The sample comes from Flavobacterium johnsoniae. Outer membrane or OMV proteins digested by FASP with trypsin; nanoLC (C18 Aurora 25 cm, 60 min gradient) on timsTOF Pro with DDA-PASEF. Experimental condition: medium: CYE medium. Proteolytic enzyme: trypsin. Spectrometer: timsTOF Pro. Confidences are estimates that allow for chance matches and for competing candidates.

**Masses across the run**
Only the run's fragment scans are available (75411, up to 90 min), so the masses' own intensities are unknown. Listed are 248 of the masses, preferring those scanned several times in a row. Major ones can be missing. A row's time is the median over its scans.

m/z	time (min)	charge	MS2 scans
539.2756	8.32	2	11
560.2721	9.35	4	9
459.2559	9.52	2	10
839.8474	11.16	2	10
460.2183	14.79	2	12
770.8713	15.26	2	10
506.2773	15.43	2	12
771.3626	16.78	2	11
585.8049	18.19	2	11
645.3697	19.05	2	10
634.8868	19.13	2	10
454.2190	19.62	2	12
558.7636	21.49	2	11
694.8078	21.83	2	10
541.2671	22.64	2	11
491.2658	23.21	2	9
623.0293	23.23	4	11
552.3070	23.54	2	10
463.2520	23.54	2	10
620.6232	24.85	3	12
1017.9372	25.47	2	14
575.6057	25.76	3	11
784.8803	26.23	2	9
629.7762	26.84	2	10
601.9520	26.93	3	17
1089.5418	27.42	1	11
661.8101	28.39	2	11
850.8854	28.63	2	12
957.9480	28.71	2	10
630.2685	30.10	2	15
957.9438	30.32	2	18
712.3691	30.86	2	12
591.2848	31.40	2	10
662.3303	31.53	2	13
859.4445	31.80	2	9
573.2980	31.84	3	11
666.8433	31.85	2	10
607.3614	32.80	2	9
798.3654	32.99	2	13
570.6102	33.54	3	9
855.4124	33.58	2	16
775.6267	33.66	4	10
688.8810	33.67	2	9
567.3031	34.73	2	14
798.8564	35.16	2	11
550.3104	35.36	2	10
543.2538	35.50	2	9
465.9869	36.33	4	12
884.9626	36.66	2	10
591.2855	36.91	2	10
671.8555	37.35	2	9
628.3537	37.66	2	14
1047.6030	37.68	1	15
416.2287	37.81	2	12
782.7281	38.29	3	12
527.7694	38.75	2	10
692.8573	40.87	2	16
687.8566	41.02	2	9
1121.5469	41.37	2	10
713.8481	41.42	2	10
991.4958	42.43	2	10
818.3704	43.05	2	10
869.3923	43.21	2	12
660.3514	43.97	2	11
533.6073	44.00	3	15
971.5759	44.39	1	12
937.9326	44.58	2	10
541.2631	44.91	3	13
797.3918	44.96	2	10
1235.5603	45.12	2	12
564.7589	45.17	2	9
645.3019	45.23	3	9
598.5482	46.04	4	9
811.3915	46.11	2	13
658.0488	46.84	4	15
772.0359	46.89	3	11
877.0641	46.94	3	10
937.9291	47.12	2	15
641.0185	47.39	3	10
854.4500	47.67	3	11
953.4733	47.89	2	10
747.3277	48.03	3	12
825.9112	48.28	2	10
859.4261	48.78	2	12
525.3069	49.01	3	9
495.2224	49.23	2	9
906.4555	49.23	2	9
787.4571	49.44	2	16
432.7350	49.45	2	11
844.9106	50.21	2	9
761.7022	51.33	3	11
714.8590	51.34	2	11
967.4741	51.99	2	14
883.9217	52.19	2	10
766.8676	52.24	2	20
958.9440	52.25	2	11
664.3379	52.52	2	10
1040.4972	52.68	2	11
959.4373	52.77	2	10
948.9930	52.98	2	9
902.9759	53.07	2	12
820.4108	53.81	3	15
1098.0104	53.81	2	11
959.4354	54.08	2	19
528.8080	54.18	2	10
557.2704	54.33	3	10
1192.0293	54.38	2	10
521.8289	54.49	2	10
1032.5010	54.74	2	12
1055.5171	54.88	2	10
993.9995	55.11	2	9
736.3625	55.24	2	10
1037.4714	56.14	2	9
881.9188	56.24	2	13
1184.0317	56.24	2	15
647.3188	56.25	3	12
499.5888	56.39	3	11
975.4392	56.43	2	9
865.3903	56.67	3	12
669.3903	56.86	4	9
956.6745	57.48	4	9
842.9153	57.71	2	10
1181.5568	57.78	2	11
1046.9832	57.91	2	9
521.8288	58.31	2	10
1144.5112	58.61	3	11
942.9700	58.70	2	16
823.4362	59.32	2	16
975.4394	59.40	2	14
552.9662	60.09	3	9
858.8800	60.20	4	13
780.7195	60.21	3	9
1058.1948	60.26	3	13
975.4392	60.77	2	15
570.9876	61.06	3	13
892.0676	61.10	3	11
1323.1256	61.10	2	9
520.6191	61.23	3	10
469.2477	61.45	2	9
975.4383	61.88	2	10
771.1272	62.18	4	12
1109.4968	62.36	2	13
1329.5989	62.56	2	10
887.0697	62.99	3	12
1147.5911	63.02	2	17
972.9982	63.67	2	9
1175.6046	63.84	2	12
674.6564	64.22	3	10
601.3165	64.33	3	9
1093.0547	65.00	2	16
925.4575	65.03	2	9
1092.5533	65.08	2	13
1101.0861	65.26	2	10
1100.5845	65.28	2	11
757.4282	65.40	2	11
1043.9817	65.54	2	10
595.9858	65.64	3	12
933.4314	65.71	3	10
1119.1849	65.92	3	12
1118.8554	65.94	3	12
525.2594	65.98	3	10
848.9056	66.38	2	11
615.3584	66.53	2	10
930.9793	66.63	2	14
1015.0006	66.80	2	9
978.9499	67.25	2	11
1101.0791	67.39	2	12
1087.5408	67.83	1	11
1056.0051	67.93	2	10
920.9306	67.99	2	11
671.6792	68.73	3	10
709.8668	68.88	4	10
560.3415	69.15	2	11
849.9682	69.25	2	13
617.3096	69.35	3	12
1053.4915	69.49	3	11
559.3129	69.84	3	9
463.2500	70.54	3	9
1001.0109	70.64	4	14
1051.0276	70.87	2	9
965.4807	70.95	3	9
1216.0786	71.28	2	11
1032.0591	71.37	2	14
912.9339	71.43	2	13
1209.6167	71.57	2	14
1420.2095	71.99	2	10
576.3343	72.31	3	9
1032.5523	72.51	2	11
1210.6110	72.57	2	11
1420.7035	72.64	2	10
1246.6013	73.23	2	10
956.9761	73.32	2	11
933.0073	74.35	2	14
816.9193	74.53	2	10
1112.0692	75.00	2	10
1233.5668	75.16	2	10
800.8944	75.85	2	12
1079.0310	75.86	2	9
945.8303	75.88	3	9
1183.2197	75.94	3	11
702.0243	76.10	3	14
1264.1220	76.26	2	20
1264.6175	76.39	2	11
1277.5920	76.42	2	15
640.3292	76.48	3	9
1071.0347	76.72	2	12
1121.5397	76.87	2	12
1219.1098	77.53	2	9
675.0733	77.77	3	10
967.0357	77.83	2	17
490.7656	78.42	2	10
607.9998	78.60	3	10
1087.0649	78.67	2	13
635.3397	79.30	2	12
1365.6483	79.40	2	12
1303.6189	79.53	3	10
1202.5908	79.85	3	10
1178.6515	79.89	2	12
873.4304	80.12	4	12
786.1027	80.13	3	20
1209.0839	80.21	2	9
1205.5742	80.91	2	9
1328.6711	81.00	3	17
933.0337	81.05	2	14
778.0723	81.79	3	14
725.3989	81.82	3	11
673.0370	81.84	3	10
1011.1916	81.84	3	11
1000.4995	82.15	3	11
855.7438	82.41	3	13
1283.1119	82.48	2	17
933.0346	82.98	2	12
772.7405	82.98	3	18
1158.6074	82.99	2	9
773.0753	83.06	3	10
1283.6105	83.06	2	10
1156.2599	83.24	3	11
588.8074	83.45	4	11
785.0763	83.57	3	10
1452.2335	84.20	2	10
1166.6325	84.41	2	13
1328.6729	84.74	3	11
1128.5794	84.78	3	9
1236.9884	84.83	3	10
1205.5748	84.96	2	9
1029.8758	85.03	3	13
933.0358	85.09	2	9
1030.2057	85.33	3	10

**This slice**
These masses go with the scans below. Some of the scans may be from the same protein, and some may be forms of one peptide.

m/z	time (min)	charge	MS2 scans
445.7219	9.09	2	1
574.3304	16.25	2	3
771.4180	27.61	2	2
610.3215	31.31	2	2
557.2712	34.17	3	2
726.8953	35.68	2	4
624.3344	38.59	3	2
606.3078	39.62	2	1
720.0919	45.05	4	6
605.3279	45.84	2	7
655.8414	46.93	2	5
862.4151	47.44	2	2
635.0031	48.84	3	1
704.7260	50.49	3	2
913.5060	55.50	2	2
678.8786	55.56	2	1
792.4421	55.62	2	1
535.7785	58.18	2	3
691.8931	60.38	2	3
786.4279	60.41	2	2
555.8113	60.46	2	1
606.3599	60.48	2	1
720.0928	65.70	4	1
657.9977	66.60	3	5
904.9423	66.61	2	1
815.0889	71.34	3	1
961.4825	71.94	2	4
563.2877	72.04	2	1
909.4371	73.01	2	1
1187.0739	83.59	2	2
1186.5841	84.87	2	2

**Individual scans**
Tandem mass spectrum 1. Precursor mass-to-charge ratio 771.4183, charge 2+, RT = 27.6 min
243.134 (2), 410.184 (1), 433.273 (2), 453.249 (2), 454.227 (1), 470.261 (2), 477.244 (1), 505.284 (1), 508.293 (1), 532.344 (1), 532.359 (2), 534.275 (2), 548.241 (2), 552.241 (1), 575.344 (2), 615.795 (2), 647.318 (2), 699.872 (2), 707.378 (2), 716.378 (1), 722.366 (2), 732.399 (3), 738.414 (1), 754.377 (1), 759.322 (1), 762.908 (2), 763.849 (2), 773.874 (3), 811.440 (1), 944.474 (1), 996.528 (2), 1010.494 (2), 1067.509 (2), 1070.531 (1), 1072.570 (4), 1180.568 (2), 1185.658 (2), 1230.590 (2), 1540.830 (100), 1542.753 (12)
Peak assignments:
y4: 433.273
y5 +V: 532.344
y9: 1072.570
y10 +L: 1185.658
y12++ +NN: 707.378
b6: 732.399
b8 +YD: 1010.494
b4-NH3: 453.249
parent-NH3++: 762.908
What it could be: {"KNNLYVYDVASKK": "fairly high, 90%"}
From: Peptidase family S9B, dipeptidylpeptidase IV domain protein (Fjoh_1419, A5FK22)

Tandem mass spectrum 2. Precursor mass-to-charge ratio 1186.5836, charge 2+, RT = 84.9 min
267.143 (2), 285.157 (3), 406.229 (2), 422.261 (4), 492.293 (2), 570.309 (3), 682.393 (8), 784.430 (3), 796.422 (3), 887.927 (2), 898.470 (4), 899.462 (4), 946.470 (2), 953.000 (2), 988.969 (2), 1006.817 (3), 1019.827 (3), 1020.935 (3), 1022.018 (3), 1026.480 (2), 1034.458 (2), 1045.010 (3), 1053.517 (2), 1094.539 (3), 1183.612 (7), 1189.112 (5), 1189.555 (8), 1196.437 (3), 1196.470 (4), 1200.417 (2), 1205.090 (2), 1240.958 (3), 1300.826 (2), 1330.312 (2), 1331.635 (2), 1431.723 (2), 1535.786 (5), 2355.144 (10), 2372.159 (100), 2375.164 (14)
Peak assignments:
y4: 492.293
y8: 1026.480
y9 +Y: 1189.555
b3 +NAV: 285.157
b7: 682.393
b9 +TD: 898.470
b11 +WV: 1183.612
b3-H2O: 267.143
parent: 2372.159
What it could be: {"NAVINGITDWVYEEEFAFVR": "fairly high, 90%"}
From: Peptidase family S9B, dipeptidylpeptidase IV domain protein (Fjoh_1419, A5FK22)

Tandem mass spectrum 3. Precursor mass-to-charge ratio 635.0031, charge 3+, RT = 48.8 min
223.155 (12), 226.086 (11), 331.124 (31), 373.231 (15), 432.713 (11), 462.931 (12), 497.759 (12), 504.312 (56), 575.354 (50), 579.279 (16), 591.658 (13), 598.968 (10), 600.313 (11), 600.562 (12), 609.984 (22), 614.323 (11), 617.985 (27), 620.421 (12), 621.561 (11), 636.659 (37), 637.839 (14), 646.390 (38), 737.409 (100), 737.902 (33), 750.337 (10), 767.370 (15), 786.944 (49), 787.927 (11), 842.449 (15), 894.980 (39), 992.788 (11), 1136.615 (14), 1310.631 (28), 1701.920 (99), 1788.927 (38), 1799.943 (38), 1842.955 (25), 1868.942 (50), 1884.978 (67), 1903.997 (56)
Peak assignments:
y5: 504.312
y6 +A: 575.354
y7 +A: 646.390
y8++ +V: 373.231
y14++: 737.409
y15++ +V: 786.944
y16 +E: 1701.920
y17++ +S: 894.980
b3 +NSE: 331.124
b7: 767.370
y16-H2O++: 842.449
b7-NH3: 750.337
b12-H2O: 1310.631
What it could be: {"NSEVSLHIYDVAAGTAKK": "high, 99%"}
From: Peptidase family S9B, dipeptidylpeptidase IV domain protein (Fjoh_1419, A5FK22)

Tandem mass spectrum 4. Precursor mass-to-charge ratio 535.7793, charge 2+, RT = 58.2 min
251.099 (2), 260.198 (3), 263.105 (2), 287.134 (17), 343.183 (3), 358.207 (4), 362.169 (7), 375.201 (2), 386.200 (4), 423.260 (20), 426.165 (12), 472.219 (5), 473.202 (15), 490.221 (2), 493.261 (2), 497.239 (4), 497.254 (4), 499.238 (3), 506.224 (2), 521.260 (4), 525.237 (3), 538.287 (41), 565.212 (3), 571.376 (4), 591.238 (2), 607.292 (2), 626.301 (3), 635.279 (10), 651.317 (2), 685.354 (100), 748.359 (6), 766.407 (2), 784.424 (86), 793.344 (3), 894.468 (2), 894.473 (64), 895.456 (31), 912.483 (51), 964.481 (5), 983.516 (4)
Peak assignments:
y2 +LK: 260.198
y3 +Y: 423.260
y4 +D: 538.287
y5 +F: 685.354
y5++: 343.183
y6 +V: 784.424
y7 +Q: 912.483
y8 +A: 983.516
b3 +SAQ: 287.134
b4 +V: 386.200
y4-NH3: 521.260
y6-H2O: 766.407
y7-H2O: 894.473
y7-NH3: 895.456
b7-H2O: 793.344
a4: 358.207
internal VFD: 362.169
internal QVF: 375.201
internal FDY: 426.165
internal VFDY: 525.237
What it could be: {"SAQVFDYLK": "high, 99%"}
From: Dihydrolipoyl dehydrogenase (SAMN05444388_102205, A0A1M5IQ39)

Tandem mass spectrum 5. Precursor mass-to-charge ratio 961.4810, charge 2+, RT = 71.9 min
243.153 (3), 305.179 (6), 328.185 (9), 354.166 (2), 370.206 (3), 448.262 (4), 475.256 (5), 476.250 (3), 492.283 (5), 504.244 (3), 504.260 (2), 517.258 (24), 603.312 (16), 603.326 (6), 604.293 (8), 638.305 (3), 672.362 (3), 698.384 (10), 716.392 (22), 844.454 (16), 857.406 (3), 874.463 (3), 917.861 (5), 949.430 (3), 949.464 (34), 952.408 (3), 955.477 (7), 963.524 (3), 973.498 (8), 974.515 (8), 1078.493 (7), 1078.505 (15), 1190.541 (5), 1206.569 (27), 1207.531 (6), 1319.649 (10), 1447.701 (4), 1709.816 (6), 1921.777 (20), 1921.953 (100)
Peak assignments:
y3 +GTK: 305.179
y5 +PD: 517.258
y6 +S: 604.293
y9 +PTF: 949.464
y10 +E: 1078.505
y11 +Q: 1206.569
y12 +I: 1319.649
y13 +Q: 1447.701
y15 +DF: 1709.816
b3 +LVD: 328.185
b4 +F: 475.256
b5 +Q: 603.312
b6 +I: 716.392
b7 +Q: 844.454
b8 +E: 973.498
b6-H2O: 698.384
b8-H2O: 955.477
parent: 1921.953
internal QIQ: 370.206
internal DFQI: 504.244
What it could be: {"LVDFQIQEPTFSPDGTK": "high, 99%"}
From: Peptidase family S9B, dipeptidylpeptidase IV domain protein (Fjoh_1419, A5FK22)

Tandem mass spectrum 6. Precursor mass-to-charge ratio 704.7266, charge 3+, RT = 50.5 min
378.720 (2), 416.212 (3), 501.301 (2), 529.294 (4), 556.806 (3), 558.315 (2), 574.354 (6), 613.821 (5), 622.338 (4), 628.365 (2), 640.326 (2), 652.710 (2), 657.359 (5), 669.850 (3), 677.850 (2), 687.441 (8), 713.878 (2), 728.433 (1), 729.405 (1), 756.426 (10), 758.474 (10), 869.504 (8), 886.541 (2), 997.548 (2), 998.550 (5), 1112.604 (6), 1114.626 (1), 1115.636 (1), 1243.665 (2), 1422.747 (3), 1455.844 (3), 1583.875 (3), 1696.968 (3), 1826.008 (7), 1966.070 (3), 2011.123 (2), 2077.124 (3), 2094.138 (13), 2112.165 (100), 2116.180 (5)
Peak assignments:
y5: 574.354
y6 +L: 687.441
y7 +A: 758.474
y8 +Q: 886.541
y10 +NN: 1114.626
y11 +E: 1243.665
y11++: 622.338
y13 +VI: 1455.844
y14 +Q: 1583.875
y15 +I: 1696.968
y16 +E: 1826.008
y18 +GK: 2011.123
b4: 416.212
b5 +I: 529.294
b6 +Q: 657.359
b7 +V: 756.426
b7++: 378.720
b8 +I: 869.504
b9 +E: 998.550
b10 +N: 1112.604
b10++: 556.806
b11++ +N: 613.821
b12++ +Q: 677.850
b18: 1966.070
y18-NH3++: 997.548
b6-NH3: 640.326
a5: 501.301
a7: 728.433
parent: 2112.165
y10 M+1: 1115.636
What it could be: {"TGKEIQVIENNQALADKLK": "high, 99%"}
From: Peptidase family S9B, dipeptidylpeptidase IV domain protein (Fjoh_1419, A5FK22)

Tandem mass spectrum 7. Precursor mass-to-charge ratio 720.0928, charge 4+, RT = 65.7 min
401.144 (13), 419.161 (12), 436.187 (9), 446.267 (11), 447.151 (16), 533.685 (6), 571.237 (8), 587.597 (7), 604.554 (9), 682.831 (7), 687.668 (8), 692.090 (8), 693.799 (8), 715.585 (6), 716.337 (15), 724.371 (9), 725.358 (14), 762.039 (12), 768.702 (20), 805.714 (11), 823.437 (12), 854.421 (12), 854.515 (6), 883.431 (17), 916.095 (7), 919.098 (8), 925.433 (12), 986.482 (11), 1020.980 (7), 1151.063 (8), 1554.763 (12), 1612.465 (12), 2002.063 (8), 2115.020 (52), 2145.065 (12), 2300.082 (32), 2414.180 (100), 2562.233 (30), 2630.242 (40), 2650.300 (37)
Peak assignments:
y4: 446.267
y6 +YD: 724.371
y7 +V: 823.437
y8 +Y: 986.482
y13: 1554.763
y18: 2115.020
y19++ +W: 1151.063
y20 +I: 2414.180
y21+++ +F: 854.421
y22+++ +S: 883.431
y22-H2O: 2630.242
b4-NH3: 447.151
parent-H2O++++: 715.585
What it could be: {"DNSFIWTSEKDGFNHIYVYDKNGK": "fairly high, 90%"}
From: Peptidase family S9B, dipeptidylpeptidase IV domain protein (Fjoh_1419, A5FK22)

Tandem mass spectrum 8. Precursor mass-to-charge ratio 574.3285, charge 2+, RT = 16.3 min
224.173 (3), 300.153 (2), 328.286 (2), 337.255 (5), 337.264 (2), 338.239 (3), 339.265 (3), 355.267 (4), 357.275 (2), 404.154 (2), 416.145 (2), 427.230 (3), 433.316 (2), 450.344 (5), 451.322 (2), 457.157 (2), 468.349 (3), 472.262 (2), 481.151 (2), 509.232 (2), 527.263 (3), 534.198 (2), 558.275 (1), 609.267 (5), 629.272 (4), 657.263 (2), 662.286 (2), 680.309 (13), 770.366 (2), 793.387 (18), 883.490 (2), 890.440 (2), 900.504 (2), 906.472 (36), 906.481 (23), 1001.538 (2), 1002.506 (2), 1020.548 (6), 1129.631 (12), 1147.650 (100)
Peak assignments:
y5: 609.267
y6 +A: 680.309
y7 +I: 793.387
y8 +L: 906.472
b3 +KIL: 355.267
b4 +I: 468.349
b8: 900.504
b9 +T: 1001.538
y6-H2O: 662.286
b2-H2O: 224.173
b3-H2O: 337.264
b3-NH3: 338.239
b4-H2O: 450.344
b4-NH3: 451.322
parent: 1147.650
What it could be: {"KILIAC(+57.02)NSTK": "high, 99%"}
From: Peptidase family S9B, dipeptidylpeptidase IV domain protein (Fjoh_1419, A5FK22)

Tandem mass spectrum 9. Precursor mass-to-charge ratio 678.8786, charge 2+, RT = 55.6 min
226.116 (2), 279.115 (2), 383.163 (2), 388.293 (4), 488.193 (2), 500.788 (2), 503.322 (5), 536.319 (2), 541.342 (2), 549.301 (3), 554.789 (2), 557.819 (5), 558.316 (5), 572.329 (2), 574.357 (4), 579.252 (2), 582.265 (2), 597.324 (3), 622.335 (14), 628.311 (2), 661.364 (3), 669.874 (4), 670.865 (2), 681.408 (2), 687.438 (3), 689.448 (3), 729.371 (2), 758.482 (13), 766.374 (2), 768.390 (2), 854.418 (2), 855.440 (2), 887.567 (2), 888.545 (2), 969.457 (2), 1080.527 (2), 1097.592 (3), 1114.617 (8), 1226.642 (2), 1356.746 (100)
Against scan 6, this peptide measures about 755.42 Da lighter. The peaks in common include that scan's y5, y6, y7, y10 and y11++.
Peak assignments:
y3 +KLK: 388.293
y4 +D: 503.322
y5 +A: 574.357
y6 +L: 687.438
y7 +A: 758.482
y9++ +NQ: 500.788
y10 +N: 1114.617
y10++: 557.819
y11++ +E: 622.335
b9: 969.457
y10-NH3: 1097.592
y10-NH3++: 549.301
y11-NH3: 1226.642
b7-NH3: 766.374
b10-NH3: 1080.527
parent-H2O++: 669.874
parent: 1356.746
y10++ M+1: 558.316
What it could be: {"IENNQALADKLK": "high, 99%"}
From: Peptidase family S9B, dipeptidylpeptidase IV domain protein (Fjoh_1419, A5FK22)

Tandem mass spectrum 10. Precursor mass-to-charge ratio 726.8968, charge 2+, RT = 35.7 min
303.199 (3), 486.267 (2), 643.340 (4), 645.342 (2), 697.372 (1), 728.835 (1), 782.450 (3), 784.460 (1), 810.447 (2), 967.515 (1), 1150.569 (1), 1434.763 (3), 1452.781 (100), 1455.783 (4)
Peak assignments:
y3 +GVK: 303.199
y6 +PQD: 643.340
y9 +PNL: 967.515
b4: 486.267
b6 +PN: 697.372
b7 +L: 810.447
b10 +PQD: 1150.569
a7: 782.450
parent: 1452.781
What it could be: {"SRELPNLPQDGVK": "fairly high, 90%"}
From: Dihydrolipoyl dehydrogenase (SAMN05444388_102205, A0A1M5IQ39)

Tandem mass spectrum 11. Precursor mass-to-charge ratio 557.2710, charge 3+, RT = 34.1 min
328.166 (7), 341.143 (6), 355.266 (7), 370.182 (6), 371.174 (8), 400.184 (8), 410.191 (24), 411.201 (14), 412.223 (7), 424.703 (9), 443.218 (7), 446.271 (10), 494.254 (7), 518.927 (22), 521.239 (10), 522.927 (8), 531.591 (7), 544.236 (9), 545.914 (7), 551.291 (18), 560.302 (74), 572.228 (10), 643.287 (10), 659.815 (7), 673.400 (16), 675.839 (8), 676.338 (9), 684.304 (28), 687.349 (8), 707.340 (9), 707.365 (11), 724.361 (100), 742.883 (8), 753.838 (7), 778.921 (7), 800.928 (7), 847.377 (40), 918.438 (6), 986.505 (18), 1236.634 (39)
Compared with scan 7, this peptide measures about 1207.55 Da lighter. The peaks in common include scan 7's y4, y6 and y8.
Peak assignments:
y4: 446.271
y6 +YD: 724.361
y7++ +V: 412.223
y8 +Y: 986.505
y10 +HI: 1236.634
y11++ +N: 675.839
y13+++ +GF: 518.927
b6: 684.304
b7 +Y: 847.377
y6-NH3: 707.340
b13-NH3++: 753.838
internal YDKN: 521.239
y11++ M+1: 676.338
What it could be: {"DGFNHIYVYDKNGK": "fairly high, 90%"}
From: Peptidase family S9B, dipeptidylpeptidase IV domain protein (Fjoh_1419, A5FK22)

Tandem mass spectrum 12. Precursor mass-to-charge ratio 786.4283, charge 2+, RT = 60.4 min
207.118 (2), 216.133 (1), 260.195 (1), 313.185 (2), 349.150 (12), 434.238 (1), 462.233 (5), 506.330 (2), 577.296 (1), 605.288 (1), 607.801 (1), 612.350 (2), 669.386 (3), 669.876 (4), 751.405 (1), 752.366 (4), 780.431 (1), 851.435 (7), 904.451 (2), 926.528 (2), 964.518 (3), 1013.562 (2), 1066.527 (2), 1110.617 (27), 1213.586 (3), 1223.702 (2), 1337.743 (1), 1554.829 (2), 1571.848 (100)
Peak assignments:
y2 +LK: 260.195
y4 +FV: 506.330
y5 +Y: 669.386
y7 +KE: 926.528
y8 +S: 1013.562
y9 +P: 1110.617
y10 +L: 1223.702
y10++: 612.350
y11 +N: 1337.743
b3 +AYN: 349.150
b4 +L: 462.233
b9: 1066.527
b10 +F: 1213.586
y6-H2O: 780.431
a4: 434.238
parent: 1571.848
internal PSK: 313.185
internal PSKEY: 605.288
What it could be: {"AYNLPSKEYFVLK": "high, 99%"}
From: Peptidase family S9B, dipeptidylpeptidase IV domain protein (Fjoh_1419, A5FK22)

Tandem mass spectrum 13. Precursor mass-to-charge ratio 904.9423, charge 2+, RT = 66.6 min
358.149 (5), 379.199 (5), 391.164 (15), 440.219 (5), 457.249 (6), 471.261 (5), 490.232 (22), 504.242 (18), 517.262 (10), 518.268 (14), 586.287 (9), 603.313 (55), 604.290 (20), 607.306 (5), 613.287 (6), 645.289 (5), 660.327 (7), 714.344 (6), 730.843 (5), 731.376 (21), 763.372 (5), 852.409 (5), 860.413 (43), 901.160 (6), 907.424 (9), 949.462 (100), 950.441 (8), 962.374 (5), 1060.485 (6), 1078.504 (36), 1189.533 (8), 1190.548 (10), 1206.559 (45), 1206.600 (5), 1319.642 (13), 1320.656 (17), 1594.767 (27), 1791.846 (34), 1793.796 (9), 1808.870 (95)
Compared with scan 5, the neutral mass is about 113.08 Da lighter. Shared peaks include that scan's y5, y6, y9, y10, y11 and y12. Moved by the same mass: scan 5's b5 to 490.232 (b4 here), b6 to 603.313 (b5 here), b7 to 731.376 (b6 here), b8 to 860.413 (b7 here).
Peak assignments:
y5: 517.262
y6 +S: 604.290
y8 +TF: 852.409
y9 +P: 949.462
y10 +E: 1078.504
y11 +Q: 1206.559
y12 +I: 1319.642
y12++: 660.327
y14 +FQ: 1594.767
b4: 490.232
b5 +I: 603.313
b6 +Q: 731.376
b7 +E: 860.413
y10-H2O: 1060.485
y11-NH3: 1189.533
b5-NH3: 586.287
b6-NH3: 714.344
parent: 1808.870
internal DFQI: 504.242
internal PTFSPD: 645.289
y12 M+1: 1320.656
What it could be: {"VDFQIQEPTFSPDGTK": "high, 99%"}
From: Peptidase family S9B, dipeptidylpeptidase IV domain protein (Fjoh_1419, A5FK22)

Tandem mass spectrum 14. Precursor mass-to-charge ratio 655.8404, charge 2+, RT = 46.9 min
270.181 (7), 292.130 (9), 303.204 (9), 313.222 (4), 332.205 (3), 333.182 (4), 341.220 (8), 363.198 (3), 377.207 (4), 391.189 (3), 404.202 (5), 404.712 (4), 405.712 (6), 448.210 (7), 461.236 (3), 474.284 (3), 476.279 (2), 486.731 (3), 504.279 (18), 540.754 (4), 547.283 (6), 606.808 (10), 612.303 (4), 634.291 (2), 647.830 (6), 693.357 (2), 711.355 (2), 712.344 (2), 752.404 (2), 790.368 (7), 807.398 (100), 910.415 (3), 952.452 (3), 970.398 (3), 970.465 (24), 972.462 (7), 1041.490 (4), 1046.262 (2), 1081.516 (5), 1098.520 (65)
Peak assignments:
y3 +ASR: 333.182
y4 +D: 448.210
y5 +V: 547.283
y7 +PY: 807.398
y7++: 404.202
y8 +Y: 970.465
y9 +A: 1041.490
y10 +G: 1098.520
b3 +VIG: 270.181
b4 +A: 341.220
b5 +Y: 504.279
y7-NH3: 790.368
y8-H2O: 952.452
y10-H2O++: 540.754
a4: 313.222
internal GAY: 292.130
What it could be: {"VIGAYPYVDASR": "high, 99%"}
From: Peptidase family S9B, dipeptidylpeptidase IV domain protein (Fjoh_1419, A5FK22)

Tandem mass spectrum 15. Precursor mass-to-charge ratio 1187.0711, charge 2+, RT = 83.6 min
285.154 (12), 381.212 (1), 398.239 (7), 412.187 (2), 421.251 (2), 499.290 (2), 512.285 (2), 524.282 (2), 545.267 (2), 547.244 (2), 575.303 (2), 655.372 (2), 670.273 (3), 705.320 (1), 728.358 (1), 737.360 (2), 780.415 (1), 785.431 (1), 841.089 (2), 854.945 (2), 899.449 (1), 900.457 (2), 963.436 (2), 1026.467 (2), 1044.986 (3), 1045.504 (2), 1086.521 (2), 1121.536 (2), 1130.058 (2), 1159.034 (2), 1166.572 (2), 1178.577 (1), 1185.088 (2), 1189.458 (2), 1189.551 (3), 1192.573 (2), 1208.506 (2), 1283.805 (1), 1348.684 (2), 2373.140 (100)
Peak assignments:
y3 +FVR: 421.251
y9: 1189.551
y17++: 1044.986
y19++ +AV: 1130.058
b3 +NAV: 285.154
b4 +I: 398.239
b9: 899.449
y19-NH3++: 1121.536
b4-NH3: 381.212
b11-H2O: 1166.572
parent-NH3++: 1178.577
parent: 2373.140
What it could be: {"NAVIN(+0.98)GITDWVYEEEFAFVR": "very low, 35%"}
From: Peptidase family S9B, dipeptidylpeptidase IV domain protein (Fjoh_1419, A5FK22), if the peptide is right

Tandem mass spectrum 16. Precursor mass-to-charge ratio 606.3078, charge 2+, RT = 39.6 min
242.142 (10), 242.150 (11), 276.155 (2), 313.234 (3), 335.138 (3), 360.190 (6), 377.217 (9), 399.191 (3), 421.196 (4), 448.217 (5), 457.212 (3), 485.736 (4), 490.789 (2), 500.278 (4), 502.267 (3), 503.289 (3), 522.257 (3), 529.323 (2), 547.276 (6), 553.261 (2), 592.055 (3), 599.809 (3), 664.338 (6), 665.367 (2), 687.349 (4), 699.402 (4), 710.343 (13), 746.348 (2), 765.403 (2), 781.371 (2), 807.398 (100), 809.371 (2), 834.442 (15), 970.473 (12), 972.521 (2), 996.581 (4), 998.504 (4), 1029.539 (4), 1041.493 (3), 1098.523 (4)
Compared with scan 14, the neutral mass is about 99.07 Da lighter. Shared peaks include that scan's y4, y5, y7, y8, y9 and y10. Shifted by that mass: that scan's b4 to 242.150 (b3 here).
Peak assignments:
y4: 448.217
y5 +V: 547.276
y6 +Y: 710.343
y7 +P: 807.398
y8 +Y: 970.473
y8++: 485.736
y9 +A: 1041.493
y10 +G: 1098.523
b3 +IGA: 242.150
b5 +YP: 502.267
internal PYV: 360.190
What it could be: {"IGAYPYVDASR": "high, 99%"}
From: Peptidase family S9B, dipeptidylpeptidase IV domain protein (Fjoh_1419, A5FK22)

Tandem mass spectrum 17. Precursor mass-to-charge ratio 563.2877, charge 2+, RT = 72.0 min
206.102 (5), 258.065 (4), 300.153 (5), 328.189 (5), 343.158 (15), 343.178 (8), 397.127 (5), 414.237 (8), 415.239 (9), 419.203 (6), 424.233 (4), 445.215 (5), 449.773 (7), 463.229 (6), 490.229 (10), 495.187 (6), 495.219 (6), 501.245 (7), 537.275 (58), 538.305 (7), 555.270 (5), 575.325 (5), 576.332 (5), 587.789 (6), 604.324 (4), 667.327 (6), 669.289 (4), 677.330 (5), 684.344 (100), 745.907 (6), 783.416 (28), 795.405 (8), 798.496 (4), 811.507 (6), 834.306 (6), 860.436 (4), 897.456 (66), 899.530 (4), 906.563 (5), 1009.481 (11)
Peak assignments:
y5: 537.275
y6 +F: 684.344
y7 +V: 783.416
y8 +N: 897.456
b3 +VEN: 343.158
y4-NH3: 463.229
y6-NH3: 667.327
y9-NH3: 1009.481
internal ENVF: 490.229
What it could be: {"VENVFGGTFR": "fairly high, 90%"}
From: Peptidase family S9B, dipeptidylpeptidase IV domain protein (Fjoh_1419, A5FK22)

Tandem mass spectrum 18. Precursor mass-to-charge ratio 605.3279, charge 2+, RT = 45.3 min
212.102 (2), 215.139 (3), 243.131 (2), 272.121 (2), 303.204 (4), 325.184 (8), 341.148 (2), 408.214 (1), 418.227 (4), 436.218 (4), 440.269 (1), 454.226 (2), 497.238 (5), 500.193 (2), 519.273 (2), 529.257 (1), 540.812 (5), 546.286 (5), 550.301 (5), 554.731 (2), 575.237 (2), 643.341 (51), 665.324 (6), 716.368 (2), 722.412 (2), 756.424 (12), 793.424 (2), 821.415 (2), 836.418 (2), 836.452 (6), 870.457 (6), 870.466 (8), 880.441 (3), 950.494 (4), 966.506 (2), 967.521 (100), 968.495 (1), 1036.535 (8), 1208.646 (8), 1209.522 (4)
Compared with scan 10, this peptide measures about 243.14 Da lighter. Shared peaks include scan 10's y3, y6 and y9. Shifted by that mass: scan 10's b4 to 243.131 (b2 here), b6 to 454.226 (b4 here).
Peak assignments:
y3 +GVK: 303.204
y4 +D: 418.227
y5 +Q: 546.286
y6 +P: 643.341
y7 +L: 756.424
y8 +N: 870.466
y9 +P: 967.521
y10++ +L: 540.812
b2 +EL: 243.131
b4 +PN: 454.226
y5-NH3: 529.257
y9-NH3: 950.494
b4-H2O: 436.218
a2: 215.139
internal PN: 212.102
internal DGV: 272.121
internal LPN: 325.184
internal PQD: 341.148
internal PNLPQ: 550.301
internal PNLPQD: 665.324
What it could be: {"ELPNLPQDGVK": "high, 99%"}
From: Dihydrolipoyl dehydrogenase (SAMN05444388_102205, A0A1M5IQ39)

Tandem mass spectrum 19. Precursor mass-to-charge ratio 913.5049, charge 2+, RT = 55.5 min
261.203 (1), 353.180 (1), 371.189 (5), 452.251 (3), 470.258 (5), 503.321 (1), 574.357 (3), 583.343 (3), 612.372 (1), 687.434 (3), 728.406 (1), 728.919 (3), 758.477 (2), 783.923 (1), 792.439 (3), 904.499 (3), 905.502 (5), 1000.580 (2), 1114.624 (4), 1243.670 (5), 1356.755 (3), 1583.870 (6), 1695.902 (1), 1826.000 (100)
Relative to scan 6, this peptide measures about 286.16 Da lighter. Shared peaks include that scan's y5, y6, y7, y10, y11 and y14. Moved by the same mass: scan 6's b6 to 371.189 (b3 here), b7 to 470.258 (b4 here), b8 to 583.343 (b5 here).
Peak assignments:
y4: 503.321
y5 +A: 574.357
y6 +L: 687.434
y7 +A: 758.477
y9 +NQ: 1000.580
y10 +N: 1114.624
y11 +E: 1243.670
y12 +I: 1356.755
y13++ +V: 728.406
y14 +Q: 1583.870
y14++: 792.439
b3 +EIQ: 371.189
b4 +V: 470.258
b5 +I: 583.343
b14++: 783.923
b3-H2O: 353.180
b4-H2O: 452.251
parent-H2O++: 904.499
parent: 1826.000
What it could be: {"EIQVIENNQALADKLK": "high, 99%"}
From: Peptidase family S9B, dipeptidylpeptidase IV domain protein (Fjoh_1419, A5FK22)

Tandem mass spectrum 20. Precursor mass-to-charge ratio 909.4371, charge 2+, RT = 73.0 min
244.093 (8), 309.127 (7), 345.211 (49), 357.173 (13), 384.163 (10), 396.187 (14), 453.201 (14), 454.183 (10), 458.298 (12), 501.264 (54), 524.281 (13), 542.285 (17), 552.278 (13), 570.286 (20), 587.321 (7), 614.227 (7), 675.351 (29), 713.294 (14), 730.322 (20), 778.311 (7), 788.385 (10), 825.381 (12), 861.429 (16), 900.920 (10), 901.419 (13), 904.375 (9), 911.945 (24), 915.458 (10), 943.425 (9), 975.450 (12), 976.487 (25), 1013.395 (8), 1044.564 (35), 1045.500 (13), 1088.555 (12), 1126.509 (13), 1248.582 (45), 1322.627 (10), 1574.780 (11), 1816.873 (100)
Peak assignments:
y3 +PTK: 345.211
y4 +I: 458.298
y6 +GC(+57.02): 675.351
y7 +W: 861.429
y9 +LN: 1088.555
y10 +C(+57.02): 1248.582
y14: 1574.780
b2 +EN: 244.093
b3 +L: 357.173
b6 +GGV: 570.286
b7 +C(+57.02): 730.322
b4-H2O: 396.187
b5-H2O: 453.201
b6-H2O: 552.278
b7-NH3: 713.294
b8-H2O: 825.381
b10-NH3: 1126.509
parent-NH3++: 900.920
parent-NH3++ M+1: 901.419
What it could be: {"ENLGGVC(+57.02)LNWGC(+57.02)IPTK": "high, 99%"}
From: Dihydrolipoyl dehydrogenase (SAMN05444388_102205, A0A1M5IQ39)

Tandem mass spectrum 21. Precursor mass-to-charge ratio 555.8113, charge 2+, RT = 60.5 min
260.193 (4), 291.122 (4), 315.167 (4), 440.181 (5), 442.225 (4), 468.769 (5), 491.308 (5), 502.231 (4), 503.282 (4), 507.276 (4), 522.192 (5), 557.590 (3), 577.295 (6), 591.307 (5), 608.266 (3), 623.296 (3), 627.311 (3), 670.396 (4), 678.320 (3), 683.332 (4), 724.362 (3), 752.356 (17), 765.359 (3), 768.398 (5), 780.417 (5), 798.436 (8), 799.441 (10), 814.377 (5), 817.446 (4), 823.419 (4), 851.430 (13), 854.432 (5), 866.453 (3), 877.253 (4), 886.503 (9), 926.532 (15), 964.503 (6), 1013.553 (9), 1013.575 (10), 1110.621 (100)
Relative to scan 12, the neutral mass is about 461.23 Da lighter. Recurring here: that scan's y2, y7 and y8. Shifted by that mass: that scan's b10 to 752.356 (b6 here).
Peak assignments:
y2 +LK: 260.193
y6: 798.436
y7 +K: 926.532
y8 +S: 1013.575
y8++: 507.276
b4: 442.225
b6 +YF: 752.356
b7 +V: 851.430
b8 +L: 964.503
y6-H2O: 780.417
a6: 724.362
internal EYF: 440.181
What it could be: {"PSKEYFVLK": "high, 99%"}
From: Peptidase family S9B, dipeptidylpeptidase IV domain protein (Fjoh_1419, A5FK22)

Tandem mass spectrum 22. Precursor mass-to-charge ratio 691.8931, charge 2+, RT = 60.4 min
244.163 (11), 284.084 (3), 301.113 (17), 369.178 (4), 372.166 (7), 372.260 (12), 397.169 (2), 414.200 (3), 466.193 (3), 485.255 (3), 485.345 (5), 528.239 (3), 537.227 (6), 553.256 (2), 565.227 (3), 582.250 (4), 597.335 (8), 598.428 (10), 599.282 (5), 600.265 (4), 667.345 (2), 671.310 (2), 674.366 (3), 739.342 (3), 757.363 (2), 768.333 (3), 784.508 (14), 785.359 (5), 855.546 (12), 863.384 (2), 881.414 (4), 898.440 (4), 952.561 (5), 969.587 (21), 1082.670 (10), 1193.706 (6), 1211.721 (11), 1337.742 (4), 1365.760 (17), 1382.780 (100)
Peak assignments:
y2 +PK: 244.163
y3 +K: 372.260
y4 +L: 485.345
y5 +I: 598.428
y6 +W: 784.508
y7 +A: 855.546
y8 +N: 969.587
y9 +L: 1082.670
y10 +E: 1211.721
b3 +GNE: 301.113
b4 +L: 414.200
b5 +N: 528.239
b6 +A: 599.282
b7 +W: 785.359
b8 +I: 898.440
y8-NH3: 952.561
y10-H2O: 1193.706
b3-NH3: 284.084
b4-NH3: 397.169
b6-NH3: 582.250
b7-NH3: 768.333
b8-NH3: 881.414
a7: 757.363
parent: 1382.780
internal NAW: 372.166
What it could be: {"GNELNAWILKPK": "high, 99%"}
From: Peptidase family S9B, dipeptidylpeptidase IV domain protein (Fjoh_1419, A5FK22)

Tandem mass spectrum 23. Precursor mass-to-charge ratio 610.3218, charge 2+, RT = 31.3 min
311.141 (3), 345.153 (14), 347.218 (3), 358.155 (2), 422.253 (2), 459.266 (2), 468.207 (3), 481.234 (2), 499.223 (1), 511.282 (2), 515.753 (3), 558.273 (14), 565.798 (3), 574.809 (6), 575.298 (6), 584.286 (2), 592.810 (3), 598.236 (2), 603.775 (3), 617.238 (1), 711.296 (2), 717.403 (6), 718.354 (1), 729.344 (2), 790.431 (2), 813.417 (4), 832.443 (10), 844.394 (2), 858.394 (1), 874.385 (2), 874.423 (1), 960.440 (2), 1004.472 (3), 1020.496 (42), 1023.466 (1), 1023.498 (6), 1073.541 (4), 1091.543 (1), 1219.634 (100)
Peak assignments:
y6: 717.403
y7 +D: 832.443
y9 +GM: 1020.496
y10++ +K: 574.809
b9: 960.440
b10 +L: 1073.541
y10-H2O++: 565.798
parent: 1219.634
What it could be: {"AKGMDELQSLK": "high, 99%"}
From: Peptidase family S9B, dipeptidylpeptidase IV domain protein (Fjoh_1419, A5FK22)

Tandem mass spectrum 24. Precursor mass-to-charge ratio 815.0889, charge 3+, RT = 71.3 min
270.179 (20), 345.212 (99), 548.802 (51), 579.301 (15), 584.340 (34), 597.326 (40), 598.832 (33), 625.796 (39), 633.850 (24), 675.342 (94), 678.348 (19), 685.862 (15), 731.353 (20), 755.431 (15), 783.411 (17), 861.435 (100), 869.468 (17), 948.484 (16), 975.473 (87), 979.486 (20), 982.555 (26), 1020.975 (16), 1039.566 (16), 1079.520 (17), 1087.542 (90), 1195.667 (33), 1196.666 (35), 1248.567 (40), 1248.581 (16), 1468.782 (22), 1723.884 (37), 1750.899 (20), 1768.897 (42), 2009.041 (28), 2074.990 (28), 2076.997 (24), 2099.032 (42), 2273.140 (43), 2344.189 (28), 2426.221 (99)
Against scan 20, this peptide measures about 625.39 Da heavier. Shared peaks include that scan's y3, y6, y7 and y10. Shifted by that mass: that scan's b2 to 869.468 (b8 here), b3 to 982.555 (b9 here), b6 to 1195.667 (b12 here).
Peak assignments:
y3 +PTK: 345.212
y6 +GC(+57.02)I: 675.342
y7 +W: 861.435
y8 +N: 975.473
y10 +C(+57.02)L: 1248.581
y13++ +GGV: 731.353
y18: 2074.990
y19++ +V: 1087.542
y20 +V: 2273.140
y21 +A: 2344.189
b3 +VAV: 270.179
b7: 755.431
b8 +N: 869.468
b9 +L: 982.555
b10 +G: 1039.566
b11++ +G: 548.802
b12 +V: 1195.667
b13++ +C(+57.02): 678.348
b14 +L: 1468.782
b16 +NW: 1768.897
b19 +GC(+57.02)I: 2099.032
b15-NH3++: 783.411
b16-H2O: 1750.899
b12 M+1: 1196.666
What it could be: {"VAVVEKENLGGVC(+57.02)LNWGC(+57.02)IPTK": "high, 99%"}
From: Dihydrolipoyl dehydrogenase (SAMN05444388_102205, A0A1M5IQ39)

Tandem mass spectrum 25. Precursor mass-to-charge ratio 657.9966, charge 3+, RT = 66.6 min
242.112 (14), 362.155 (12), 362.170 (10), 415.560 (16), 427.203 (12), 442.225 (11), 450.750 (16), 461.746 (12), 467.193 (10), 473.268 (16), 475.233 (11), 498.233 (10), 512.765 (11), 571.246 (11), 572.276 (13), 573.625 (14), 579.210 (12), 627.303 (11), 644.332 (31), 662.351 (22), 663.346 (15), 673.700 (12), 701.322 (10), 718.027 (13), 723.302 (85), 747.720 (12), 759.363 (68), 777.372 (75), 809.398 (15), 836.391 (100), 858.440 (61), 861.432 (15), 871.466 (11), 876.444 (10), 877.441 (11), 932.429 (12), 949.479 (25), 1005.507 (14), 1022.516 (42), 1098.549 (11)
Peak assignments:
y7: 662.351
y8 +D: 777.372
y9 +V: 876.444
b6: 723.302
b6++: 362.155
b7 +L: 836.391
b8 +L: 949.479
b8++: 475.233
y5-H2O: 473.268
y7-H2O: 644.332
y8-H2O: 759.363
y9-H2O: 858.440
y10-H2O: 1005.507
b8-NH3: 932.429
internal FVD: 362.170
y9 M+1: 877.441
What it could be: {"HQDNLDLLFVDGNTATAK": "fairly high, 90%"}
From: Peptidase family S9B, dipeptidylpeptidase IV domain protein (Fjoh_1419, A5FK22)

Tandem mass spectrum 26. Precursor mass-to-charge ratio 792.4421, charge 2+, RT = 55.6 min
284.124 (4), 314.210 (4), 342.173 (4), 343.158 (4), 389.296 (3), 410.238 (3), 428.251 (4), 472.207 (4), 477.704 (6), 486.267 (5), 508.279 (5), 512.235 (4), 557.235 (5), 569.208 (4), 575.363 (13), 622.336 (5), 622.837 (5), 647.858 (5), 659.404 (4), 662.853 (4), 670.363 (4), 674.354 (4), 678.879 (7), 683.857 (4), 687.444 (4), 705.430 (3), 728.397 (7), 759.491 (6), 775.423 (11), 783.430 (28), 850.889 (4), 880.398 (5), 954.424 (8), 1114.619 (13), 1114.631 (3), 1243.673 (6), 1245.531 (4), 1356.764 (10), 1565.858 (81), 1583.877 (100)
Against scan 9, the neutral mass is about 227.13 Da heavier. Recurring here: that scan's y6, y10 and y11++.
Peak assignments:
y6: 687.444
y10: 1114.619
y11 +E: 1243.673
y11++: 622.336
y12 +I: 1356.764
y12++: 678.879
b12++: 662.853
y12-NH3++: 670.363
b8-NH3: 880.398
parent-H2O++: 783.430
parent: 1583.877
internal LADK: 428.251
y11++ M+1: 622.837
What it could be: {"QVIENNQALADKLK": "medium, 80%"}
From: Peptidase family S9B, dipeptidylpeptidase IV domain protein (Fjoh_1419, A5FK22), if the peptide is right

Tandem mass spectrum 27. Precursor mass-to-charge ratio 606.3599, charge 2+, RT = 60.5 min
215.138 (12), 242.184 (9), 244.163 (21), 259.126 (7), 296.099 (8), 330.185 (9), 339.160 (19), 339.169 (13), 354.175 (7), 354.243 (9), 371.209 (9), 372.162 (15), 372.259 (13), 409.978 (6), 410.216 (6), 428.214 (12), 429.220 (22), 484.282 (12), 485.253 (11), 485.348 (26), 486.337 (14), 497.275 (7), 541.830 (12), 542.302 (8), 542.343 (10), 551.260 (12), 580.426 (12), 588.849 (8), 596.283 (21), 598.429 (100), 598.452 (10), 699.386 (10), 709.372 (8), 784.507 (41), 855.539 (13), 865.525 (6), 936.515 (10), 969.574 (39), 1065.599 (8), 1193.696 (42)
Relative to scan 22, this peptide measures about 171.07 Da lighter. Shared peaks include scan 22's y2, y3, y4, y5, y6, y7 and y8. Shifted by that mass: scan 22's b6 to 428.214 (b4 here).
Peak assignments:
y2 +PK: 244.163
y3 +K: 372.259
y4 +L: 485.348
y5 +I: 598.429
y6 +W: 784.507
y7 +A: 855.539
y8 +N: 969.574
y9++ +L: 541.830
b4: 428.214
b9: 1065.599
b3-H2O: 339.169
b5-H2O: 596.283
b6-H2O: 709.372
a2: 215.138
internal LK: 242.184
internal AWI: 371.209
internal NAW: 372.162
What it could be: {"ELNAWILKPK": "high, 99%"}
From: Peptidase family S9B, dipeptidylpeptidase IV domain protein (Fjoh_1419, A5FK22)

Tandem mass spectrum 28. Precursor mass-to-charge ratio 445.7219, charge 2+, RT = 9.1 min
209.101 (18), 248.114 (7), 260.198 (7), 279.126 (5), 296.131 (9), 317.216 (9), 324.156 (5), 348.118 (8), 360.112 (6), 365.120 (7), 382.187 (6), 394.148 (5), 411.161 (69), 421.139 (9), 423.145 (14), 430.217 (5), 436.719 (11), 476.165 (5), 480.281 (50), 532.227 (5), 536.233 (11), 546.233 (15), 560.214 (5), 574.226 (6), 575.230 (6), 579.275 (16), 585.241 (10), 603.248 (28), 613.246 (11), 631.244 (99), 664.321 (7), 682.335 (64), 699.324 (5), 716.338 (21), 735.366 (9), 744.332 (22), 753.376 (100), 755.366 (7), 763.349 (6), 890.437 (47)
Peak assignments:
y2 +LK: 260.198
y3 +G: 317.216
y4 +Y: 480.281
y6 +SD: 682.335
y7 +A: 753.376
b2 +HA: 209.101
b3 +S: 296.131
b4 +D: 411.161
b5 +Y: 574.226
b6 +G: 631.244
b7 +L: 744.332
y6-H2O: 664.321
y7-H2O: 735.366
b6-H2O: 613.246
a6: 603.248
a7: 716.338
parent-H2O++: 436.719
parent: 890.437
What it could be: {"HASDYGLK": "high, 99%"}
From: Dihydrolipoyl dehydrogenase (SAMN05444388_102205, A0A1M5IQ39)

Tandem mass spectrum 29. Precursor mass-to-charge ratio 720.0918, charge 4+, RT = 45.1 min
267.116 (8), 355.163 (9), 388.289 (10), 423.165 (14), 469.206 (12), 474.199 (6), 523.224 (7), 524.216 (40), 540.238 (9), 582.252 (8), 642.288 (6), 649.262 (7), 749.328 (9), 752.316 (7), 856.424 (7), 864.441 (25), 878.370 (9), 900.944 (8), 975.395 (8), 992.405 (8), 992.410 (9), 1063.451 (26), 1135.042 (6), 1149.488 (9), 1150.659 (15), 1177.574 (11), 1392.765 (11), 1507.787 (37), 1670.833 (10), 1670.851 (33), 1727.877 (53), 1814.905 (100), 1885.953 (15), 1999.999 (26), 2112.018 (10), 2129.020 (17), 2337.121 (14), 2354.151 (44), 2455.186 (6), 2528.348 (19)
Peak assignments:
y3 +KLK: 388.289
y10: 1150.659
y12 +QN: 1392.765
y13 +D: 1507.787
y14 +Y: 1670.851
y15 +G: 1727.877
y15++: 864.441
y16 +S: 1814.905
y17 +A: 1885.953
y18 +N: 1999.999
y19 +E: 2129.020
y21 +PQ: 2354.151
y21++: 1177.574
y22 +T: 2455.186
b3 +YMQ: 423.165
b4 +T: 524.216
b6 +PQ: 749.328
b7 +E: 878.370
b8 +N: 992.410
b9 +A: 1063.451
y19-NH3: 2112.018
y21-NH3: 2337.121
b8-NH3: 975.395
a2: 267.116
internal PQE: 355.163
internal PQEN: 469.206
internal PQENA: 540.238
What it could be: {"YMQTPQENASGYDQNSPINHVDKLK": "high, 99%"}
From: Peptidase family S9B, dipeptidylpeptidase IV domain protein (Fjoh_1419, A5FK22)

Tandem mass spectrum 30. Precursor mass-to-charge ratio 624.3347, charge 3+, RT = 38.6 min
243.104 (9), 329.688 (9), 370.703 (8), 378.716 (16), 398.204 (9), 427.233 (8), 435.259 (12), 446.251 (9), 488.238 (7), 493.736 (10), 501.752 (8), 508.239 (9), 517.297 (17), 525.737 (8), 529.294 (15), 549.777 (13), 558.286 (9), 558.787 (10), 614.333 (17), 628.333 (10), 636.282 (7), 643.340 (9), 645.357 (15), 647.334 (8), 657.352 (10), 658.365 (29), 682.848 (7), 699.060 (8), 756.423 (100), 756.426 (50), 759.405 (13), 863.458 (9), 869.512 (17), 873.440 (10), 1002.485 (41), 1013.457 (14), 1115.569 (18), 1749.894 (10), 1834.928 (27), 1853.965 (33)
Against scan 6, this peptide measures about 241.18 Da lighter. Shared peaks include that scan's b5, b6, b7, b7++ and b8. Moved by the same mass, divided by the ion's charge: that scan's y7 to 517.297 (y5 here), y8 to 645.357 (y6 here), y10 to 873.440 (y8 here), y11 to 1002.485 (y9 here), y11++ to 501.752 (y9++ here).
Peak assignments:
y5: 517.297
y6 +Q: 645.357
y7 +N: 759.405
y8 +N: 873.440
y9 +E: 1002.485
y9++: 501.752
y10 +I: 1115.569
y10++: 558.286
b5: 529.294
b6 +Q: 657.352
b7 +V: 756.426
b7++: 378.716
b8 +I: 869.512
b8++: 435.259
y6-NH3: 628.333
y10-NH3++: 549.777
b4-H2O: 398.204
internal NQAL: 427.233
y10++ M+1: 558.787
What it could be: {"TGKEIQVIENNQALADK": "high, 99%"}
From: Peptidase family S9B, dipeptidylpeptidase IV domain protein (Fjoh_1419, A5FK22)

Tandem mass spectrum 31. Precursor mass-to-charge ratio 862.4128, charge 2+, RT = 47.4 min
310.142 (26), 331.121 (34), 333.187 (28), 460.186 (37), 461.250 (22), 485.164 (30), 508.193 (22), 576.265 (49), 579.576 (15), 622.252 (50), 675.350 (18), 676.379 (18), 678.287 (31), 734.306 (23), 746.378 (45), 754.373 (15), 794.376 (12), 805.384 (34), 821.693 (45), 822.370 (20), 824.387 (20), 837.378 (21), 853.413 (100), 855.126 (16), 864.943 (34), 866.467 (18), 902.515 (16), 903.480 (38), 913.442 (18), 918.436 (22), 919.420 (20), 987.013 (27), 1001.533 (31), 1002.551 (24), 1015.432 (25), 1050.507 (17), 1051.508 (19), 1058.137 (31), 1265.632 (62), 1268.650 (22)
Peak assignments:
y3 +ASR: 333.187
y4 +Q: 461.250
y5 +D: 576.265
y6 +V: 675.350
y9 +VLN: 1001.533
y11 +YT: 1265.632
y14++ +TN(+0.98)Q: 805.384
b3 +NTN(+0.98): 331.121
b5 +QY: 622.252
b7 +TV: 822.370
b8-NH3: 918.436
parent-H2O++: 853.413
What it could be: {"NTN(+0.98)QYTVLNVDQASR": "low, 50%", "N(+0.98)TNQYTVLNVDQASR": "low, 40%", "NTNQ(+0.98)YTVLNVDQASR": "very low, 5%"}
The site of the modification is ambiguous.
From: Peptidase family S9B, dipeptidylpeptidase IV domain protein (Fjoh_1419, A5FK22)

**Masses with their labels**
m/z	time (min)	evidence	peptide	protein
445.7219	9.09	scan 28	HASDYGLK	Dihydrolipoyl dehydrogenase (A0A1M5IQ39)
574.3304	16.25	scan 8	KILIAC(+57.02)NSTK	Peptidase family S9B, dipeptidylpeptidase IV domain protein (A5FK22)
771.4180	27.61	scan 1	KNNLYVYDVASKK	Peptidase family S9B, dipeptidylpeptidase IV domain protein (A5FK22)
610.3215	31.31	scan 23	AKGMDELQSLK	Peptidase family S9B, dipeptidylpeptidase IV domain protein (A5FK22)
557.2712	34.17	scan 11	DGFNHIYVYDKNGK	Peptidase family S9B, dipeptidylpeptidase IV domain protein (A5FK22)
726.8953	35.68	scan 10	SRELPNLPQDGVK	Dihydrolipoyl dehydrogenase (A0A1M5IQ39)
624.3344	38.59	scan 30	TGKEIQVIENNQALADK	Peptidase family S9B, dipeptidylpeptidase IV domain protein (A5FK22)
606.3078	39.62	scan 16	IGAYPYVDASR	Peptidase family S9B, dipeptidylpeptidase IV domain protein (A5FK22)
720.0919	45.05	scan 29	YMQTPQENASGYDQNSPINHVDKLK	Peptidase family S9B, dipeptidylpeptidase IV domain protein (A5FK22)
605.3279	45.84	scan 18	ELPNLPQDGVK	Dihydrolipoyl dehydrogenase (A0A1M5IQ39)
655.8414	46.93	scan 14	VIGAYPYVDASR	Peptidase family S9B, dipeptidylpeptidase IV domain protein (A5FK22)
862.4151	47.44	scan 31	NTN(+0.98)QYTVLNVDQASR (site uncertain)	Peptidase family S9B, dipeptidylpeptidase IV domain protein (A5FK22)
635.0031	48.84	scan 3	NSEVSLHIYDVAAGTAKK	Peptidase family S9B, dipeptidylpeptidase IV domain protein (A5FK22)
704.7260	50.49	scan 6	TGKEIQVIENNQALADKLK	Peptidase family S9B, dipeptidylpeptidase IV domain protein (A5FK22)
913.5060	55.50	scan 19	EIQVIENNQALADKLK	Peptidase family S9B, dipeptidylpeptidase IV domain protein (A5FK22)
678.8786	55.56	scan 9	IENNQALADKLK	Peptidase family S9B, dipeptidylpeptidase IV domain protein (A5FK22)
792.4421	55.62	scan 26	QVIENNQALADKLK (uncertain)	Peptidase family S9B, dipeptidylpeptidase IV domain protein (A5FK22), if the peptide is right
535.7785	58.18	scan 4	SAQVFDYLK	Dihydrolipoyl dehydrogenase (A0A1M5IQ39)
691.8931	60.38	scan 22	GNELNAWILKPK	Peptidase family S9B, dipeptidylpeptidase IV domain protein (A5FK22)
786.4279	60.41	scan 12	AYNLPSKEYFVLK	Peptidase family S9B, dipeptidylpeptidase IV domain protein (A5FK22)
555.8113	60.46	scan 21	PSKEYFVLK	Peptidase family S9B, dipeptidylpeptidase IV domain protein (A5FK22)
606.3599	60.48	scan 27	ELNAWILKPK	Peptidase family S9B, dipeptidylpeptidase IV domain protein (A5FK22)
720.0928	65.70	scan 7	DNSFIWTSEKDGFNHIYVYDKNGK	Peptidase family S9B, dipeptidylpeptidase IV domain protein (A5FK22)
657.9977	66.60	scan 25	HQDNLDLLFVDGNTATAK	Peptidase family S9B, dipeptidylpeptidase IV domain protein (A5FK22)
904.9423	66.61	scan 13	VDFQIQEPTFSPDGTK	Peptidase family S9B, dipeptidylpeptidase IV domain protein (A5FK22)
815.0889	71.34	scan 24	VAVVEKENLGGVC(+57.02)LNWGC(+57.02)IPTK	Dihydrolipoyl dehydrogenase (A0A1M5IQ39)
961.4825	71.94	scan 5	LVDFQIQEPTFSPDGTK	Peptidase family S9B, dipeptidylpeptidase IV domain protein (A5FK22)
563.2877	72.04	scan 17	VENVFGGTFR	Peptidase family S9B, dipeptidylpeptidase IV domain protein (A5FK22)
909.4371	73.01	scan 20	ENLGGVC(+57.02)LNWGC(+57.02)IPTK	Dihydrolipoyl dehydrogenase (A0A1M5IQ39)
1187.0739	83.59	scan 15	NAVIN(+0.98)GITDWVYEEEFAFVR (only a guess)	Peptidase family S9B, dipeptidylpeptidase IV domain protein (A5FK22), if the peptide is right
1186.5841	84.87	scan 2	NAVINGITDWVYEEEFAFVR	Peptidase family S9B, dipeptidylpeptidase IV domain protein (A5FK22)

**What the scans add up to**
- Scans 1, 2, 3, 5, 6, 7, 8, 9, 11, 12, 13, 14, 16, 17, 19, 21, 22, 23, 25, 27, 29, 30 and 31: 23 peptides of Peptidase family S9B, dipeptidylpeptidase IV domain protein (Fjoh_1419, A5FK22). These scans cover residues 25-60, 102-111, 134-150, 156-168, 179-198, 247-264, 295-312, 334-357, 447-478, 482-493, 575-586 and 633-657 of its 723 residues. Scans 15 and 26 may belong here too.
- Scans 4, 10, 18, 20, 24 and 28: 6 peptides of Dihydrolipoyl dehydrogenase (SAMN05444388_102205, A0A1M5IQ39). These scans cover residues 28-49, 54-70 and 145-157 of its 462 residues.